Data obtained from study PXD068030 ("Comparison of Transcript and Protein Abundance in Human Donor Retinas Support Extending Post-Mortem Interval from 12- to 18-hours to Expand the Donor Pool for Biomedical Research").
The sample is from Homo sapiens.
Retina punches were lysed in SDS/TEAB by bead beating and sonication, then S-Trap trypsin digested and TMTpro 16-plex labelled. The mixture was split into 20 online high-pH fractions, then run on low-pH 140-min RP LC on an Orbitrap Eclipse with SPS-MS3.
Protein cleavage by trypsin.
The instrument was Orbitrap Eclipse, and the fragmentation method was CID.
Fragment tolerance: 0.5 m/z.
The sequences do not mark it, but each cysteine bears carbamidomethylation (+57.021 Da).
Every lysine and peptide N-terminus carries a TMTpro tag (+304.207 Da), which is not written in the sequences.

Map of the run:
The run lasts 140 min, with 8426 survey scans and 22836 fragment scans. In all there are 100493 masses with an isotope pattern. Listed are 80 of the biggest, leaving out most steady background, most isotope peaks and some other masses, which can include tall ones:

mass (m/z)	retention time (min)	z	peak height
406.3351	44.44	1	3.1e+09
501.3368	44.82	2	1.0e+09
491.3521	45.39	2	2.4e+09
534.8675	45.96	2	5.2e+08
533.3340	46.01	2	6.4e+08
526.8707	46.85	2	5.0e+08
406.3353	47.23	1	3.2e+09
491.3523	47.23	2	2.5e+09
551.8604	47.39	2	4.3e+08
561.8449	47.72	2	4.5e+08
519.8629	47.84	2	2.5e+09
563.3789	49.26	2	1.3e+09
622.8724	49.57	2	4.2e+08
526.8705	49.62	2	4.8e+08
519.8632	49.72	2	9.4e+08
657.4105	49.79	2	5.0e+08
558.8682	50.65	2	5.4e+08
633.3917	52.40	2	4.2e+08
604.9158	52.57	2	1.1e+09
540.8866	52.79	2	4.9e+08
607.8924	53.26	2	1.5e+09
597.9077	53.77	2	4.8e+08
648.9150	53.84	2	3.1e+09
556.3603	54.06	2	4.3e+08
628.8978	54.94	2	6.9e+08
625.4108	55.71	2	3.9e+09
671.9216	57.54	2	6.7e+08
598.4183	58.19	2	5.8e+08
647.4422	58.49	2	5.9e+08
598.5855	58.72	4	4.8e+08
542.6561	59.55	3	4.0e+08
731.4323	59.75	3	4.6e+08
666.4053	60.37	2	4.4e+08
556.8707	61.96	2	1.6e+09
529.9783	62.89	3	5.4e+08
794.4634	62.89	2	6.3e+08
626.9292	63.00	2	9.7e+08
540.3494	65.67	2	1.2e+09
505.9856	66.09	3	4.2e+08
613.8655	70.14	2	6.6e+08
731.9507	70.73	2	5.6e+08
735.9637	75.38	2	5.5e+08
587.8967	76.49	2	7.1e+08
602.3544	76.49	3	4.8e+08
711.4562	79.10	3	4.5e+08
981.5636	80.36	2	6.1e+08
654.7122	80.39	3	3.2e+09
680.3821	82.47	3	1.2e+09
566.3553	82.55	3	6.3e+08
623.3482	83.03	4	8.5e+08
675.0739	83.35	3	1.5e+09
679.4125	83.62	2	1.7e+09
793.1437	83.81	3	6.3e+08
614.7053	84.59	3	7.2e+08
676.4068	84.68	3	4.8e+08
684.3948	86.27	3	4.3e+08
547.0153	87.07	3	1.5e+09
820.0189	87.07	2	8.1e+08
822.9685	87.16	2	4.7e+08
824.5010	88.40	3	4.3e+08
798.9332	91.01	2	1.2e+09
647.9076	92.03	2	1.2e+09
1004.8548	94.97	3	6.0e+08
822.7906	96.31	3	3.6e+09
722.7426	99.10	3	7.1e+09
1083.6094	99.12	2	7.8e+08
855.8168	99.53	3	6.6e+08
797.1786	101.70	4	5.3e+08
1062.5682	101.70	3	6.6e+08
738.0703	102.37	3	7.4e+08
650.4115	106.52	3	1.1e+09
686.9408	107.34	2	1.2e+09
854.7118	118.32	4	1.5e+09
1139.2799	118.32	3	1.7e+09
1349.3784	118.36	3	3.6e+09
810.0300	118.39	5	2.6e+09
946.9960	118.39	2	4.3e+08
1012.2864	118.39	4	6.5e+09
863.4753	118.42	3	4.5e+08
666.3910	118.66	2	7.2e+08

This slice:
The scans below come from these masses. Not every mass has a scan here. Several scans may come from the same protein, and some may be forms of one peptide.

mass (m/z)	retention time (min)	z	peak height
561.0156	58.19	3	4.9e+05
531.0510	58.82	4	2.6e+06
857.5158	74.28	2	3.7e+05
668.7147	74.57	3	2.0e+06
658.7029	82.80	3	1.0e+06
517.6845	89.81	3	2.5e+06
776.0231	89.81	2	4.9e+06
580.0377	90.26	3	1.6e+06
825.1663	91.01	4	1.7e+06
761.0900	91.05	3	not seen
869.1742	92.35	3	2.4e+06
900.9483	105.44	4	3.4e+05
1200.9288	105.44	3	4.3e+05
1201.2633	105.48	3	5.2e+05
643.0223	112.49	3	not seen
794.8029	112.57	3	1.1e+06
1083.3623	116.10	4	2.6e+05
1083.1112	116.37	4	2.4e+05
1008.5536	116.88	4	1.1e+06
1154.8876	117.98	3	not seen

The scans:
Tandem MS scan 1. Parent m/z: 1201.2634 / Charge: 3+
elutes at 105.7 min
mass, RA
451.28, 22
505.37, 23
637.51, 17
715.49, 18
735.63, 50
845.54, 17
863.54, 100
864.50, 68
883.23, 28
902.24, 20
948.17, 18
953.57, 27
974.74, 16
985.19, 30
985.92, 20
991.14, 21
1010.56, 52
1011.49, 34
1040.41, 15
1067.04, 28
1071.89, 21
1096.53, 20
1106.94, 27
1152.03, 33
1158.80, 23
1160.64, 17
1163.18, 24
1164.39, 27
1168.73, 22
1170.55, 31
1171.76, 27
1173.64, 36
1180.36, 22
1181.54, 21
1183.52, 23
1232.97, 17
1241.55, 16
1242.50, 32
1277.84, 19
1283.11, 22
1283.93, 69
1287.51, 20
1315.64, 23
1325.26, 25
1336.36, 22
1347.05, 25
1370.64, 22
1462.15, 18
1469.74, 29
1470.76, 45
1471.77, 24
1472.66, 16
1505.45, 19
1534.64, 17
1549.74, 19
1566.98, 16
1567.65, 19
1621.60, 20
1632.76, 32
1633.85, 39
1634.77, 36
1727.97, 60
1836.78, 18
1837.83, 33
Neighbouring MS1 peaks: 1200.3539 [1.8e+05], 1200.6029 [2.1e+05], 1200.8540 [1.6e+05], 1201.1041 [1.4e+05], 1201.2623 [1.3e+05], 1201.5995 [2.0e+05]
Top hit: SLPIGCYFNIYGFGSSYEACFPESVK selected as M+1 (98%)
From: von Willebrand factor A domain-containing protein 5A (VWA5A, O00534)
Fragment assignments:
y1	451.28
y3	637.51
y5	863.54
y6	1010.56
y7	1170.55
y8	1241.55
y9	1370.64
y13^2	883.23
y15^2	985.19
b2	505.37
b4	715.49
b8	1242.50
b10	1469.74
b11	1632.76
b13	1836.78
b15^2	991.14
y18^2 or b18^2	1180.36
y5 iso1	864.50
y6 iso1	1011.49
b11 iso1	1633.85

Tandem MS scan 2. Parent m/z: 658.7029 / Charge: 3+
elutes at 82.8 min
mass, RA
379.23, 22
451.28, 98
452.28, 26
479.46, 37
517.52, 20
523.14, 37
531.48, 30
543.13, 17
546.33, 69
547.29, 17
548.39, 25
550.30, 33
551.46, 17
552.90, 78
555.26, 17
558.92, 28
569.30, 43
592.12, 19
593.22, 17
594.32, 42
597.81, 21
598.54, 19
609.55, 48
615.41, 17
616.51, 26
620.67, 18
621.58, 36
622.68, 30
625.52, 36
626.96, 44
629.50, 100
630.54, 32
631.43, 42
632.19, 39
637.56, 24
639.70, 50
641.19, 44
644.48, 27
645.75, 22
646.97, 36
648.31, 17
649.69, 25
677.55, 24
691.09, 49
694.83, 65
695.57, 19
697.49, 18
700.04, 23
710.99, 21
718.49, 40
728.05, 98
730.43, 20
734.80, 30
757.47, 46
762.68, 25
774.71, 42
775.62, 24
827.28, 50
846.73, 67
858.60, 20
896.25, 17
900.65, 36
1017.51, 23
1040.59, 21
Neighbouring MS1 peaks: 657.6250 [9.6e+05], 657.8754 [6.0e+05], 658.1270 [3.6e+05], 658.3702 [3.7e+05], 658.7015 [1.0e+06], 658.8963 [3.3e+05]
Top hit: QLIAQVM[+15.9949]LYSQGFR (90%)
From: Cytoplasmic dynein 1 heavy chain 1 (DYNC1H1, Q14204)
Fragment assignments:
y3	379.23
y5	594.32
y6	757.47
y8	1017.51
y9^2	558.92
b2	546.33
b4	730.43
b5	858.60
b7^2	552.90
b8^2	609.55
b9^2	691.09
b10^2	734.80
b12^2	827.28
b13^2	900.65
a3	631.43
b2 iso1	547.29

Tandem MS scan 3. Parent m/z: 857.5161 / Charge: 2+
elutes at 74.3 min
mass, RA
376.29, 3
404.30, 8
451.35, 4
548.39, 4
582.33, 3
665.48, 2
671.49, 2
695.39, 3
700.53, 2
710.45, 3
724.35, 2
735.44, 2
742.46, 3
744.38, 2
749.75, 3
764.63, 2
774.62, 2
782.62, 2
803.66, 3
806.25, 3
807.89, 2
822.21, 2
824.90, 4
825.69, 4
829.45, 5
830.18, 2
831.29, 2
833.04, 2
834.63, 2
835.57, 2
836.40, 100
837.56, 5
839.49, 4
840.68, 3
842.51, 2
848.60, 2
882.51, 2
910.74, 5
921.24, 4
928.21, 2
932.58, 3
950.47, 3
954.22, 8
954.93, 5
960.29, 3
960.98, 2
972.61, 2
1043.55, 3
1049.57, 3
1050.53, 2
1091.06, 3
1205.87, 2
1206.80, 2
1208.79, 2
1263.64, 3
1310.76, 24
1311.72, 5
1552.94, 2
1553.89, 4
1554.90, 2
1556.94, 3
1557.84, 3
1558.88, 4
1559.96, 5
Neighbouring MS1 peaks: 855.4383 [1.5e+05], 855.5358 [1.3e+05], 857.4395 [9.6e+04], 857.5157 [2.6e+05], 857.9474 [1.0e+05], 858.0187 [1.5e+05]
Top hit: VPAVANYIMK (99%)
From: Activity-dependent neuroprotector homeobox protein (ADNP, Q9H2P0)
Fragment assignments:
y1	451.35
y2	582.33
y3	695.39
y5	972.61
y6	1043.55
y9	1310.76
b1	404.30
b4	671.49
b5	742.46
b9	1263.64
b6-17	839.49
a1	376.29
y9 iso1	1311.72

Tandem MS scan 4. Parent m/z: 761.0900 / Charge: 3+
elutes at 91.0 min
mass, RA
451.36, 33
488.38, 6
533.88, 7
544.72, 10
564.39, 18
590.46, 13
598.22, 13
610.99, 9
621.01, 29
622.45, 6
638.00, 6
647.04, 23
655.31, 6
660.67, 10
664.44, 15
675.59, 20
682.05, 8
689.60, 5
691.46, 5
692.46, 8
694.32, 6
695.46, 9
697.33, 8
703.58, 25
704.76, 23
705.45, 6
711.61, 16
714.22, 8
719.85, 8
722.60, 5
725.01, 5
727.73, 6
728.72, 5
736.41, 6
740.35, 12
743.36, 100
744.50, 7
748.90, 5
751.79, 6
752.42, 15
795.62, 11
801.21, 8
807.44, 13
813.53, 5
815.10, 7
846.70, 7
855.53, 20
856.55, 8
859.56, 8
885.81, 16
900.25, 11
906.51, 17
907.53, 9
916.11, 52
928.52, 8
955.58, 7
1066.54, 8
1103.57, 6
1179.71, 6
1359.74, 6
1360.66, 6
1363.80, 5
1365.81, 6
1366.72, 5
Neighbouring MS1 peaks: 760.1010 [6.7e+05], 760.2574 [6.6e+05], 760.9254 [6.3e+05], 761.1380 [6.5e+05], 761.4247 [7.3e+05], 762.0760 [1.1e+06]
Top hit: FVAWM[+15.9949]N[+0.9840]GLSVYQIK (85%)
From: Cytoplasmic dynein 1 heavy chain 1 (DYNC1H1, Q14204)
Fragment assignments:
y1	451.36
y3	692.46
y4	855.53
b3	622.45
b5	955.58
b8^2	621.01
b10^2	714.22
b11^2	795.62
b12^2	859.56
y3-17	675.59
y13-18^2	906.51
y2 or b7^2	564.39
y4 iso1	856.55

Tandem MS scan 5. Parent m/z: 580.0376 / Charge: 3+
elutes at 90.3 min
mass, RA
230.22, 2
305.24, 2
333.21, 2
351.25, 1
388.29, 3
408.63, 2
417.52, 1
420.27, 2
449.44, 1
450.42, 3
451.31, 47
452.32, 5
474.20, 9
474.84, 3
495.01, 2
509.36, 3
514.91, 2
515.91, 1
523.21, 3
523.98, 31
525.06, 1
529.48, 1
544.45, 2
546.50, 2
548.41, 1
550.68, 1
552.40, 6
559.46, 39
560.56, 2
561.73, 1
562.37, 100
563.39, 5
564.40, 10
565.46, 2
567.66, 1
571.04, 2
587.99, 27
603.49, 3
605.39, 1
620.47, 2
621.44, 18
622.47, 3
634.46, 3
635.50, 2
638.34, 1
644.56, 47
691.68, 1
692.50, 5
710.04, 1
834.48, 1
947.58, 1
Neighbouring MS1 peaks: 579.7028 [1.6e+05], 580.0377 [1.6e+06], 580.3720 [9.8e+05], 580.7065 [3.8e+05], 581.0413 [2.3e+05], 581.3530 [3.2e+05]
Top hit: N[+0.9840]TISLLVAGLK (99%)
From: Cytoplasmic dynein 1 heavy chain 1 (DYNC1H1, Q14204)
Fragment assignments:
y1	451.31
y2	564.40
y3	621.44
y4	692.50
y7^2	509.36
b1	420.27
b3	634.46
b5	834.48
b6	947.58
b6^2	474.20
b7^2	523.98
b8^2	559.46
b9^2	587.99
b10^2	644.56
y2-18	546.50
y3-18	603.49
b7-18^2	514.91
y1 iso1	452.32
y2 iso1	565.46
y3 iso1	622.47

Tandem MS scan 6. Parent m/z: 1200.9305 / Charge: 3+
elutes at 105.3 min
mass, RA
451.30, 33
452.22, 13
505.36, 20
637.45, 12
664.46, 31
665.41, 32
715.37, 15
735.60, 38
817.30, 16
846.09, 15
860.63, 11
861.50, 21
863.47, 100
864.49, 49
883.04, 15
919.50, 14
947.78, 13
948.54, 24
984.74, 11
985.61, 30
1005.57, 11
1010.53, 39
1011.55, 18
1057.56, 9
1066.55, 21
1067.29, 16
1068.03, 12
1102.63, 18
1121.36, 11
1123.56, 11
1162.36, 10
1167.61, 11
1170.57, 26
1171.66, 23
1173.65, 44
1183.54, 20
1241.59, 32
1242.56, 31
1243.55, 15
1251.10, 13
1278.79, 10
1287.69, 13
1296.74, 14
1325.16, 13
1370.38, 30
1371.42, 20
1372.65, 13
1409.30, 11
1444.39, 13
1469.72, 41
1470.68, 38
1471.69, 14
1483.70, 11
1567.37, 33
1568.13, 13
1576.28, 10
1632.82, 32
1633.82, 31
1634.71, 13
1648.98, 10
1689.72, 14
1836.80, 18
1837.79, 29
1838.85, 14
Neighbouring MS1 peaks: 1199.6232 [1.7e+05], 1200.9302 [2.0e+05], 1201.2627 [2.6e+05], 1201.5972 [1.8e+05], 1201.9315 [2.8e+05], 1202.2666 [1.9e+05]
Top hit: SLPIGCYFNIYGFGSSYEACFPESVK (99%)
From: von Willebrand factor A domain-containing protein 5A (VWA5A, O00534)
Fragment assignments:
y1	451.30
y3	637.45
y5	863.47
y6	1010.53
y7	1170.57
y8	1241.59
y13^2	883.04
y15^2	984.74
y16^2	1066.55
b2	505.36
b4	715.37
b10	1469.72
b11	1632.82
b13	1836.80
y16-18^2	1057.56
b22-18^2	1409.30
b12 or y12-18	1689.72
y1 iso1	452.22
y5 iso1	864.49
y6 iso1	1011.55
y7 iso1	1171.66
b10 iso1	1470.68
b11 iso1	1633.82

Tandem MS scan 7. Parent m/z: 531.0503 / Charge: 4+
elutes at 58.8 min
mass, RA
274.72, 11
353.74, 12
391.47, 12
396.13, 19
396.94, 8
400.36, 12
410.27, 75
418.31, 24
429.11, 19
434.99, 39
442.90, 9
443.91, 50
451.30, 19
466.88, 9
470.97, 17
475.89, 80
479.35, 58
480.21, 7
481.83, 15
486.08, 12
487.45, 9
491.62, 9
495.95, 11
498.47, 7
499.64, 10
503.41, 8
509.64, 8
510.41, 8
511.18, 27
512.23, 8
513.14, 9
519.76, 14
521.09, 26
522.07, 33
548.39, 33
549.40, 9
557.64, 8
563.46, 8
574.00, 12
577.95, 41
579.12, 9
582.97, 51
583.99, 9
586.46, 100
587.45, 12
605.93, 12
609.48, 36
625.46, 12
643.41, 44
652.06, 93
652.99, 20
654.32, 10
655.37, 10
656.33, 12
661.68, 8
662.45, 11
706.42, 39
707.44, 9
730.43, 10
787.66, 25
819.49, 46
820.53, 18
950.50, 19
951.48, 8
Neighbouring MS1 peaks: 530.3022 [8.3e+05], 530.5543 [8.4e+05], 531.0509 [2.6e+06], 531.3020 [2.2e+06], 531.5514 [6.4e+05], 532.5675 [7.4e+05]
Top hit: LCAGIMITASHNPK (99%)
From: Phosphopentomutase (PGM2, Q96G03)
Fragment assignments:
y1	451.30
y2	548.39
y2^2	274.72
y3	662.45
y4^2	400.36
y5^2	443.91
y6^2	479.35
y8^2	586.46
y9^2	652.06
y9^3	434.99
b1	418.31
b4	706.42
b5	819.49
b6	950.50
b8^2	582.97
b11^2	730.43
b12^2	787.66
b8-18^2	574.00
b9-18^2	609.48
y7^3 or b4^2	353.74
y2 iso1	549.40
b4 iso1	707.44
b5 iso1	820.53
b6 iso1	951.48

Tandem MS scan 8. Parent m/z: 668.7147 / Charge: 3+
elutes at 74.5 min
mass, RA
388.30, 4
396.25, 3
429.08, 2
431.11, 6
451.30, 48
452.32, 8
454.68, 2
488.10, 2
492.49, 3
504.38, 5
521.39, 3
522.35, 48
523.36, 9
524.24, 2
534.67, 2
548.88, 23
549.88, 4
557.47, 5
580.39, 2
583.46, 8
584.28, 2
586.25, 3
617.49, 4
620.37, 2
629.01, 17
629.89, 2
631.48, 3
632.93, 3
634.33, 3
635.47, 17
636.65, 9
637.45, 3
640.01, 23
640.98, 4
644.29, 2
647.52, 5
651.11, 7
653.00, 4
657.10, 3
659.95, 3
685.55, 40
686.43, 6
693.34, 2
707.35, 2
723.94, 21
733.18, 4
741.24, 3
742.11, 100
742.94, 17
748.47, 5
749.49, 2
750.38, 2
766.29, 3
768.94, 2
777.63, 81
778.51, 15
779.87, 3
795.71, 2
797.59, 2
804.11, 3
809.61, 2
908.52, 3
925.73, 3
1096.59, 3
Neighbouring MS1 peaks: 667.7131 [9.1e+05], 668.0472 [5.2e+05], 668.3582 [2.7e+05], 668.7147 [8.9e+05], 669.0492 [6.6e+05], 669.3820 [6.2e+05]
Top hit: IYCQNLCLLAK (99%)
From: Histone acetyltransferase KAT6A (KAT6A, Q92794) (or a close relative)
Fragment assignments:
y1	451.30
y2	522.35
y3	635.47
y4	748.47
y5	908.52
b3	741.24
b6	1096.59
b6^2	548.88
b7^2	629.01
b8^2	685.55
b9^2	742.11
b10^2	777.63
y2-18	504.38
y1 iso1	452.32
y2 iso1	523.36
y3 iso1	636.65
y4 iso1	749.49

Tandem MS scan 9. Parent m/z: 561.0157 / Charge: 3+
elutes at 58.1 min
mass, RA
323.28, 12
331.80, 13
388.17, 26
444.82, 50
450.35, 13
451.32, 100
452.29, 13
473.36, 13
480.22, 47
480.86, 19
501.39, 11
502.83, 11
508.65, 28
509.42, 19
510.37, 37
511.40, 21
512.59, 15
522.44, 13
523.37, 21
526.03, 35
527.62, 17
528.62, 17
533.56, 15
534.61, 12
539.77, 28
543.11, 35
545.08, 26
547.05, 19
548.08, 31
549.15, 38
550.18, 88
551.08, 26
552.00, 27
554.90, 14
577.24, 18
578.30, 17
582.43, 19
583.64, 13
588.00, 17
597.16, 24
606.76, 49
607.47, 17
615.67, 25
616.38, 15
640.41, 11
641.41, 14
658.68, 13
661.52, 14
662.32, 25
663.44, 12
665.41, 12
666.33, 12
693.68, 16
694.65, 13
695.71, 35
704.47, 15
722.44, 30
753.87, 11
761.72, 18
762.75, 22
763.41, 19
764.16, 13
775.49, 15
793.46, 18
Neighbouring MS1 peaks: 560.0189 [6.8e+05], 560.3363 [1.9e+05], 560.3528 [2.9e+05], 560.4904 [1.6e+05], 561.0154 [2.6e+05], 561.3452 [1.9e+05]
Top hit: DELILRWK (50%)
From: Pre-mRNA-splicing regulator WTAP (WTAP, Q15007), if the peptide is right
Fragment assignments:
y1	451.32
y3	793.46
y5^2	510.37
b2	549.15
b3	662.32
b5^2	444.82
b4 or y3-18	775.49
y1 iso1	452.29
b3 iso1	663.44

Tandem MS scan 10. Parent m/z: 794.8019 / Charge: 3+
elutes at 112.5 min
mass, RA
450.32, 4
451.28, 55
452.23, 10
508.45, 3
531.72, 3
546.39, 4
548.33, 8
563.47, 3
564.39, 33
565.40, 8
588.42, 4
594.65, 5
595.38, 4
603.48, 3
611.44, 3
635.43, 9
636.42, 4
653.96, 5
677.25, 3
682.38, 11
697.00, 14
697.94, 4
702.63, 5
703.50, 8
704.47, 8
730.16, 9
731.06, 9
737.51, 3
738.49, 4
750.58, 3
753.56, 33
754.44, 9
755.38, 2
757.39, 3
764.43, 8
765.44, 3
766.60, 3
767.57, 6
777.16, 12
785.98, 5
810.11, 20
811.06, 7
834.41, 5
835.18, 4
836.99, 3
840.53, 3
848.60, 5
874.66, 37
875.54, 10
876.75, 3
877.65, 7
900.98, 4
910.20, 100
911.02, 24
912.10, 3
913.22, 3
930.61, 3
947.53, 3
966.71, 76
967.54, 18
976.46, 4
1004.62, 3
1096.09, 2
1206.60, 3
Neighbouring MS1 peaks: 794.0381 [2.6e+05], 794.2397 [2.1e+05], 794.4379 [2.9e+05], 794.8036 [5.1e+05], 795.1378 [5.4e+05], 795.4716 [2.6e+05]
Top hit: LANPLYTEWILEAIK (99%)
From: Histone acetyltransferase KAT6A (KAT6A, Q92794)
Fragment assignments:
y1	451.28
y2	564.39
y3	635.43
y4	764.43
y5	877.65
y13^2	947.53
b3	603.48
b8	1206.60
b9^2	697.00
b10^2	753.56
b11^2	810.11
b12^2	874.66
b13^2	910.20
b14^2	966.71
y2-18	546.39
b4-18	682.38
y1 iso1	452.23
y2 iso1	565.40
y3 iso1	636.42
y4 iso1	765.44

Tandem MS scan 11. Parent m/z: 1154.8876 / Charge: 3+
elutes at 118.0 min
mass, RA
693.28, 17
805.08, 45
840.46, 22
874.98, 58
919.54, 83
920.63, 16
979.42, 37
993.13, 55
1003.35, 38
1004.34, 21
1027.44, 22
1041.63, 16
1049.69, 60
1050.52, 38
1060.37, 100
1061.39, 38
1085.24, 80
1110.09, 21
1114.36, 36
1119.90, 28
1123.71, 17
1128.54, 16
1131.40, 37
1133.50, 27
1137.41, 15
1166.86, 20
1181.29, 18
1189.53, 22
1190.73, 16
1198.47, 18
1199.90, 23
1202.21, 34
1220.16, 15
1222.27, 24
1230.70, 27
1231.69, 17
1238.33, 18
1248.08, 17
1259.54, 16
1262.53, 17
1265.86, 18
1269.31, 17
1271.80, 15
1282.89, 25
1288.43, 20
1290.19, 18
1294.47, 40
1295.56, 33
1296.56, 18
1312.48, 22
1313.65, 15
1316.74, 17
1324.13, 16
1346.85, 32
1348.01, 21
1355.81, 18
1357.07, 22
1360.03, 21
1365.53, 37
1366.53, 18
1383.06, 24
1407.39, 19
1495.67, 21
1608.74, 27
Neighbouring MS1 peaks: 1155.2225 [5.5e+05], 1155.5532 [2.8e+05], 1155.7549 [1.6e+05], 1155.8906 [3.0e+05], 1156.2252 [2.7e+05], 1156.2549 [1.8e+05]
Top hit: NQMSTIAGDCLLSAAFIAYAGYFDQQM[+15.9949]R (90%)
From: Cytoplasmic dynein 1 heavy chain 1 (DYNC1H1, Q14204)
Fragment assignments:
y5	693.28
y7	1003.35
y8	1060.37
y9	1131.40
y10	1294.47
y11	1365.53
b6	979.42
b11	1495.67
b12	1608.74
b15^2	919.54
b16^2	993.13
b17^2	1049.69
b18^2	1085.24
b19^2	1166.86
b20^2	1202.21
b21^2	1230.70
y9-17	1114.36
y23-18^2	1290.19
b14-18^2	874.98
y7 iso1	1004.34
y8 iso1	1061.39
y10 iso1	1295.56
y11 iso1	1366.53

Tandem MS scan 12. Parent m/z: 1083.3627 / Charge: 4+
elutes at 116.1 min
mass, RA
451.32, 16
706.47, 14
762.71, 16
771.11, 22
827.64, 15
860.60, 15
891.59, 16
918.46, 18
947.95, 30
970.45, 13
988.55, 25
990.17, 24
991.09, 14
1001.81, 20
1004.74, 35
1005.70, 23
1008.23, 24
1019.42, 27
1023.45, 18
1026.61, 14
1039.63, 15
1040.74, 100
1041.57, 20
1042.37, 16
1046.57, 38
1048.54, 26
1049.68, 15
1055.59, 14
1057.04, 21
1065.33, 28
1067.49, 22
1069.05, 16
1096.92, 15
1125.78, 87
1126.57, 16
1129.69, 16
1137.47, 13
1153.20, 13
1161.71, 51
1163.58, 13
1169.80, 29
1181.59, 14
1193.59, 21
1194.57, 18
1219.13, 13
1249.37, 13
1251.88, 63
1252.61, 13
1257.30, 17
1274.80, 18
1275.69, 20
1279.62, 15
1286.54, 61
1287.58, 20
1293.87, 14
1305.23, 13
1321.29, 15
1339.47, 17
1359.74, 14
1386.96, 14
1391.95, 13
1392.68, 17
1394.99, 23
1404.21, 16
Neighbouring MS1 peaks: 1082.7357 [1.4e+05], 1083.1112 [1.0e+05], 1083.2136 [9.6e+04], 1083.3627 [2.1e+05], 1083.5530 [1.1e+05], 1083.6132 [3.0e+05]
Top hit: IAELEMGLLHLQQNIEIPEISLPIHPM[+15.9949]ITNVAK selected as M+1 (98%)
From: Cytoplasmic dynein 1 heavy chain 1 (DYNC1H1, Q14204)
Fragment assignments:
y1	451.32
y8	1193.59
y11^2	771.11
y16^2	1040.74
y21^2	1339.47
y24^3	1019.42
b5	860.60
b7	1048.54
b9	1274.80
b10^2	706.47
b14^2	947.95
b15^2	1004.74
b16^2	1069.05
b17^2	1125.78
b25^3	1046.57
b8 or y18^2	1161.71
b7 iso1	1049.68
y8 iso1	1194.57

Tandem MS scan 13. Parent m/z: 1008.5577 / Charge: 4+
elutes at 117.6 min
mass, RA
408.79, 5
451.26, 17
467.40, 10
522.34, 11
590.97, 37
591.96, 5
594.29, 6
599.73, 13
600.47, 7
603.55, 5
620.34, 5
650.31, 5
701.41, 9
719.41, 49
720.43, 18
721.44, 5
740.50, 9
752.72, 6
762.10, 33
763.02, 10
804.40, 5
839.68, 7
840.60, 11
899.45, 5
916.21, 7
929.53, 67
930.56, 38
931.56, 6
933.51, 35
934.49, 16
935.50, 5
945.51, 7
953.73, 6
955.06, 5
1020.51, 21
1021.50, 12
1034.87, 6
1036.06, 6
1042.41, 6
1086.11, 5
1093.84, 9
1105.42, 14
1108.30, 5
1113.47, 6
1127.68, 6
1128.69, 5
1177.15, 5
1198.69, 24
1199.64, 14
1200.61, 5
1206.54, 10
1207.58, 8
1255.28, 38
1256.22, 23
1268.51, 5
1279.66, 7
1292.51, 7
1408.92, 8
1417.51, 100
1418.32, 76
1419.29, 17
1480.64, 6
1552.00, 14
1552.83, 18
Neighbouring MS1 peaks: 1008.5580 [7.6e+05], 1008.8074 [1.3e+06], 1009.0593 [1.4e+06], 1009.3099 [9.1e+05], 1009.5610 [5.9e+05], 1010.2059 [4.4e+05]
Top hit: ITTVPLPTAPNIPIIDYEVSISGEWSPWQAK (99%)
From: Cytoplasmic dynein 1 heavy chain 1 (DYNC1H1, Q14204)
Fragment assignments:
y1	451.26
y2	522.34
y3	650.31
y5	933.51
y5^2	467.40
y6	1020.51
y10^2	740.50
y12^2	840.60
y16^2	1093.84
y19^2	1255.28
y22^2	1417.51
y25^2	1552.00
b3	620.34
b4	719.41
b6	929.53
b8	1127.68
b9	1198.69
b12^2	762.10
b4-18	701.41
y7 or y18^2	1206.54
b4 iso1	720.43
b6 iso1	930.56
y5 iso1	934.49
y6 iso1	1021.50
b8 iso1	1128.69
b9 iso1	1199.64

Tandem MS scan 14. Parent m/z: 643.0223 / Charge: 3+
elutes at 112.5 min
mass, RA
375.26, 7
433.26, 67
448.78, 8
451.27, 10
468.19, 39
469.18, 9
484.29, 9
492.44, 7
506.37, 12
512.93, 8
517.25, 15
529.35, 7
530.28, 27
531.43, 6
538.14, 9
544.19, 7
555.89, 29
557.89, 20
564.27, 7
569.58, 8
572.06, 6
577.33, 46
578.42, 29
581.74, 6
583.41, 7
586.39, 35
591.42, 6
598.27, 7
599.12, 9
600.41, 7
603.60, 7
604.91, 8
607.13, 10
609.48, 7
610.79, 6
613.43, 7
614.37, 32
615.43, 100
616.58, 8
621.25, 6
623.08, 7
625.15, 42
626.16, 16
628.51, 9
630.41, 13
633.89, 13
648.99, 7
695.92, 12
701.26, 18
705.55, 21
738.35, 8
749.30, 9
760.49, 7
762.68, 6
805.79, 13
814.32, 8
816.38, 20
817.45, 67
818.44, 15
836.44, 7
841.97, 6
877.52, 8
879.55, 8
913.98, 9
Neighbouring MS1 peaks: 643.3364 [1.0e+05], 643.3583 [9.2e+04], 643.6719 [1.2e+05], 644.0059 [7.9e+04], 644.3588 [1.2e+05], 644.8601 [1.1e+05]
Top hit: IM[+15.9949]ALFDVWIDVQR selected as M+1 (80%)
From: Cytoplasmic dynein 1 heavy chain 1 (DYNC1H1, Q14204), if the peptide is right
Fragment assignments:
y4	517.25
y5	630.41
y6	816.38
b4	749.30
b6^2	506.37
b7^2	555.89
b9^2	705.55

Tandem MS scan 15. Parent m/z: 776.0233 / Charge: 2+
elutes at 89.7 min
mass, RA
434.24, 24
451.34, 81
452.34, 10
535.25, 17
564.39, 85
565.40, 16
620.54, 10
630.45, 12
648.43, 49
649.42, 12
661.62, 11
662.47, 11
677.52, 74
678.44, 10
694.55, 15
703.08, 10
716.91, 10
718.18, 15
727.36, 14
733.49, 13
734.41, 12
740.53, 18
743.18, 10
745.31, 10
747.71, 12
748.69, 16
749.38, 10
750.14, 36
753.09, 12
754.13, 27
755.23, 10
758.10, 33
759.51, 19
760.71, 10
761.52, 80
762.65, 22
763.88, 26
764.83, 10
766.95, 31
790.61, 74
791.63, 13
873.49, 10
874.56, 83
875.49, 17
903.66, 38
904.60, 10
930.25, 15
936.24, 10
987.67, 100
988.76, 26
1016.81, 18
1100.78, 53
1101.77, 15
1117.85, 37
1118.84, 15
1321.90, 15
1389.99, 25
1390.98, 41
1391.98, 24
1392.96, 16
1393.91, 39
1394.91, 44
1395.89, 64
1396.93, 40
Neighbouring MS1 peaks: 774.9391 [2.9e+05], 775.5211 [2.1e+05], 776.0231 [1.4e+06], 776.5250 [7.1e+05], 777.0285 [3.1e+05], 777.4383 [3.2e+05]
Top hit: ETLILLLK (99%)
From: von Willebrand factor A domain-containing protein 5A (VWA5A, O00534)
Fragment assignments:
y1	451.34
y2	564.39
y3	677.52
y4	790.61
y5	903.66
y6	1016.81
y7	1117.85
b1	434.24
b2	535.25
b3	648.43
b4	761.52
b5	874.56
b6	987.67
b7	1100.78
b3-18	630.45
a3	620.54
a4	733.49
precursor-18^2	766.95
y1 iso1	452.34
y2 iso1	565.40
b3 iso1	649.42
y3 iso1	678.44
b4 iso1	762.65
y4 iso1	791.63
b5 iso1	875.49
y5 iso1	904.60
b6 iso1	988.76
b7 iso1	1101.77
y7 iso1	1118.84

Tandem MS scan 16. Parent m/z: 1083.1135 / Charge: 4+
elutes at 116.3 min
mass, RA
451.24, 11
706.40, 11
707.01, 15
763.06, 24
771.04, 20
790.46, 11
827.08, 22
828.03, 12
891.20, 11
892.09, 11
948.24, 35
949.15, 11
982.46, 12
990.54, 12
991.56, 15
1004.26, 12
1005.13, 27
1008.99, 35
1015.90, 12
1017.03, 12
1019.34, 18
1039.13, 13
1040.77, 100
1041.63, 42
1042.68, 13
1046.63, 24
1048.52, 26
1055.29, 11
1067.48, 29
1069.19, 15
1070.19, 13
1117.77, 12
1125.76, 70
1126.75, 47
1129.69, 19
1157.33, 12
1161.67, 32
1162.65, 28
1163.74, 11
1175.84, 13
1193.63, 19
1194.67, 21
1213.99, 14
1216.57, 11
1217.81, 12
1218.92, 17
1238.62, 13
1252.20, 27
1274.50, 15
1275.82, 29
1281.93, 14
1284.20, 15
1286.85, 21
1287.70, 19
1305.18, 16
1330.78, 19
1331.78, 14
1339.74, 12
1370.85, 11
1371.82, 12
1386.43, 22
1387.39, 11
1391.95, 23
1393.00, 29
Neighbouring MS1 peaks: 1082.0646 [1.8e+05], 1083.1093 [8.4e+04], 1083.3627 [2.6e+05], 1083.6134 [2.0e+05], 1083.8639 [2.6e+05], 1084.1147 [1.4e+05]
Top hit: IAELEMGLLHLQQNIEIPEISLPIHPM[+15.9949]ITNVAK (99%)
From: Cytoplasmic dynein 1 heavy chain 1 (DYNC1H1, Q14204)
Fragment assignments:
y1	451.24
y8	1193.63
y9	1330.78
y11^2	771.04
y16^2	1040.77
y21^2	1339.74
b6	991.56
b7	1048.52
b10^2	706.40
b11^2	763.06
b12^2	827.08
b13^2	891.20
b14^2	948.24
b16^2	1069.19
b17^2	1125.76
b19^2	1238.62
b22-18^2	1386.43
b8 or y18^2	1161.67
y9 iso1	1331.78

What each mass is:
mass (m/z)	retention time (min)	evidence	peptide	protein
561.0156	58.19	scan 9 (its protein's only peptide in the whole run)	DELILRWK (uncertain)	WTAP, if the peptide is right (rests on one peptide)
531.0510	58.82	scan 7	LCAGIMITASHNPK	PGM2
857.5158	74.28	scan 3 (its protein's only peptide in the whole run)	VPAVANYIMK	ADNP (rests on one peptide)
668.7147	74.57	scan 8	IYCQNLCLLAK	KAT6A (or a close relative)
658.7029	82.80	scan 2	QLIAQVM[+15.9949]LYSQGFR	DYNC1H1
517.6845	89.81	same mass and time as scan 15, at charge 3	ETLILLLK	VWA5A
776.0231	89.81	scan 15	ETLILLLK	VWA5A
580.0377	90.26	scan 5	N[+0.9840]TISLLVAGLK	DYNC1H1
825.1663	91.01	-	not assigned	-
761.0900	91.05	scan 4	FVAWM[+15.9949]N[+0.9840]GLSVYQIK	DYNC1H1
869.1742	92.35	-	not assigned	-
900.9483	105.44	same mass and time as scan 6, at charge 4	SLPIGCYFNIYGFGSSYEACFPESVK	VWA5A
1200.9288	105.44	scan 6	SLPIGCYFNIYGFGSSYEACFPESVK	VWA5A
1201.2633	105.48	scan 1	SLPIGCYFNIYGFGSSYEACFPESVK selected as M+1	VWA5A
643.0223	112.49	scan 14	IM[+15.9949]ALFDVWIDVQR selected as M+1 (uncertain)	DYNC1H1, if the peptide is right
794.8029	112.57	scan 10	LANPLYTEWILEAIK	KAT6A
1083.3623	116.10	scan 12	IAELEMGLLHLQQNIEIPEISLPIHPM[+15.9949]ITNVAK selected as M+1	DYNC1H1
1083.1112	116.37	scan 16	IAELEMGLLHLQQNIEIPEISLPIHPM[+15.9949]ITNVAK	DYNC1H1
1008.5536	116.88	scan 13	ITTVPLPTAPNIPIIDYEVSISGEWSPWQAK	DYNC1H1
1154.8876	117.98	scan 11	NQMSTIAGDCLLSAAFIAYAGYFDQQM[+15.9949]R	DYNC1H1

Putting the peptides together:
- Scans 1, 6 and 15: 2 peptides of von Willebrand factor A domain-containing protein 5A (VWA5A, O00534). These scans cover residues 311-344 of its 786 residues.
- Scans 2, 4, 5, 11, 12, 13 and 16: 6 peptides of Cytoplasmic dynein 1 heavy chain 1 (DYNC1H1, Q14204). These scans cover residues 186-218, 799-809, 2047-2060, 2521-2551, 2949-2962 and 3498-3525 of its 4646 residues. Scan 14 may belong here too.
- Scans 8 and 10: 2 peptides of Histone acetyltransferase KAT6A (KAT6A, Q92794). These scans cover residues 4-18 and 588-598 of its 2004 residues. 1 of the peptides could also come from a close relative.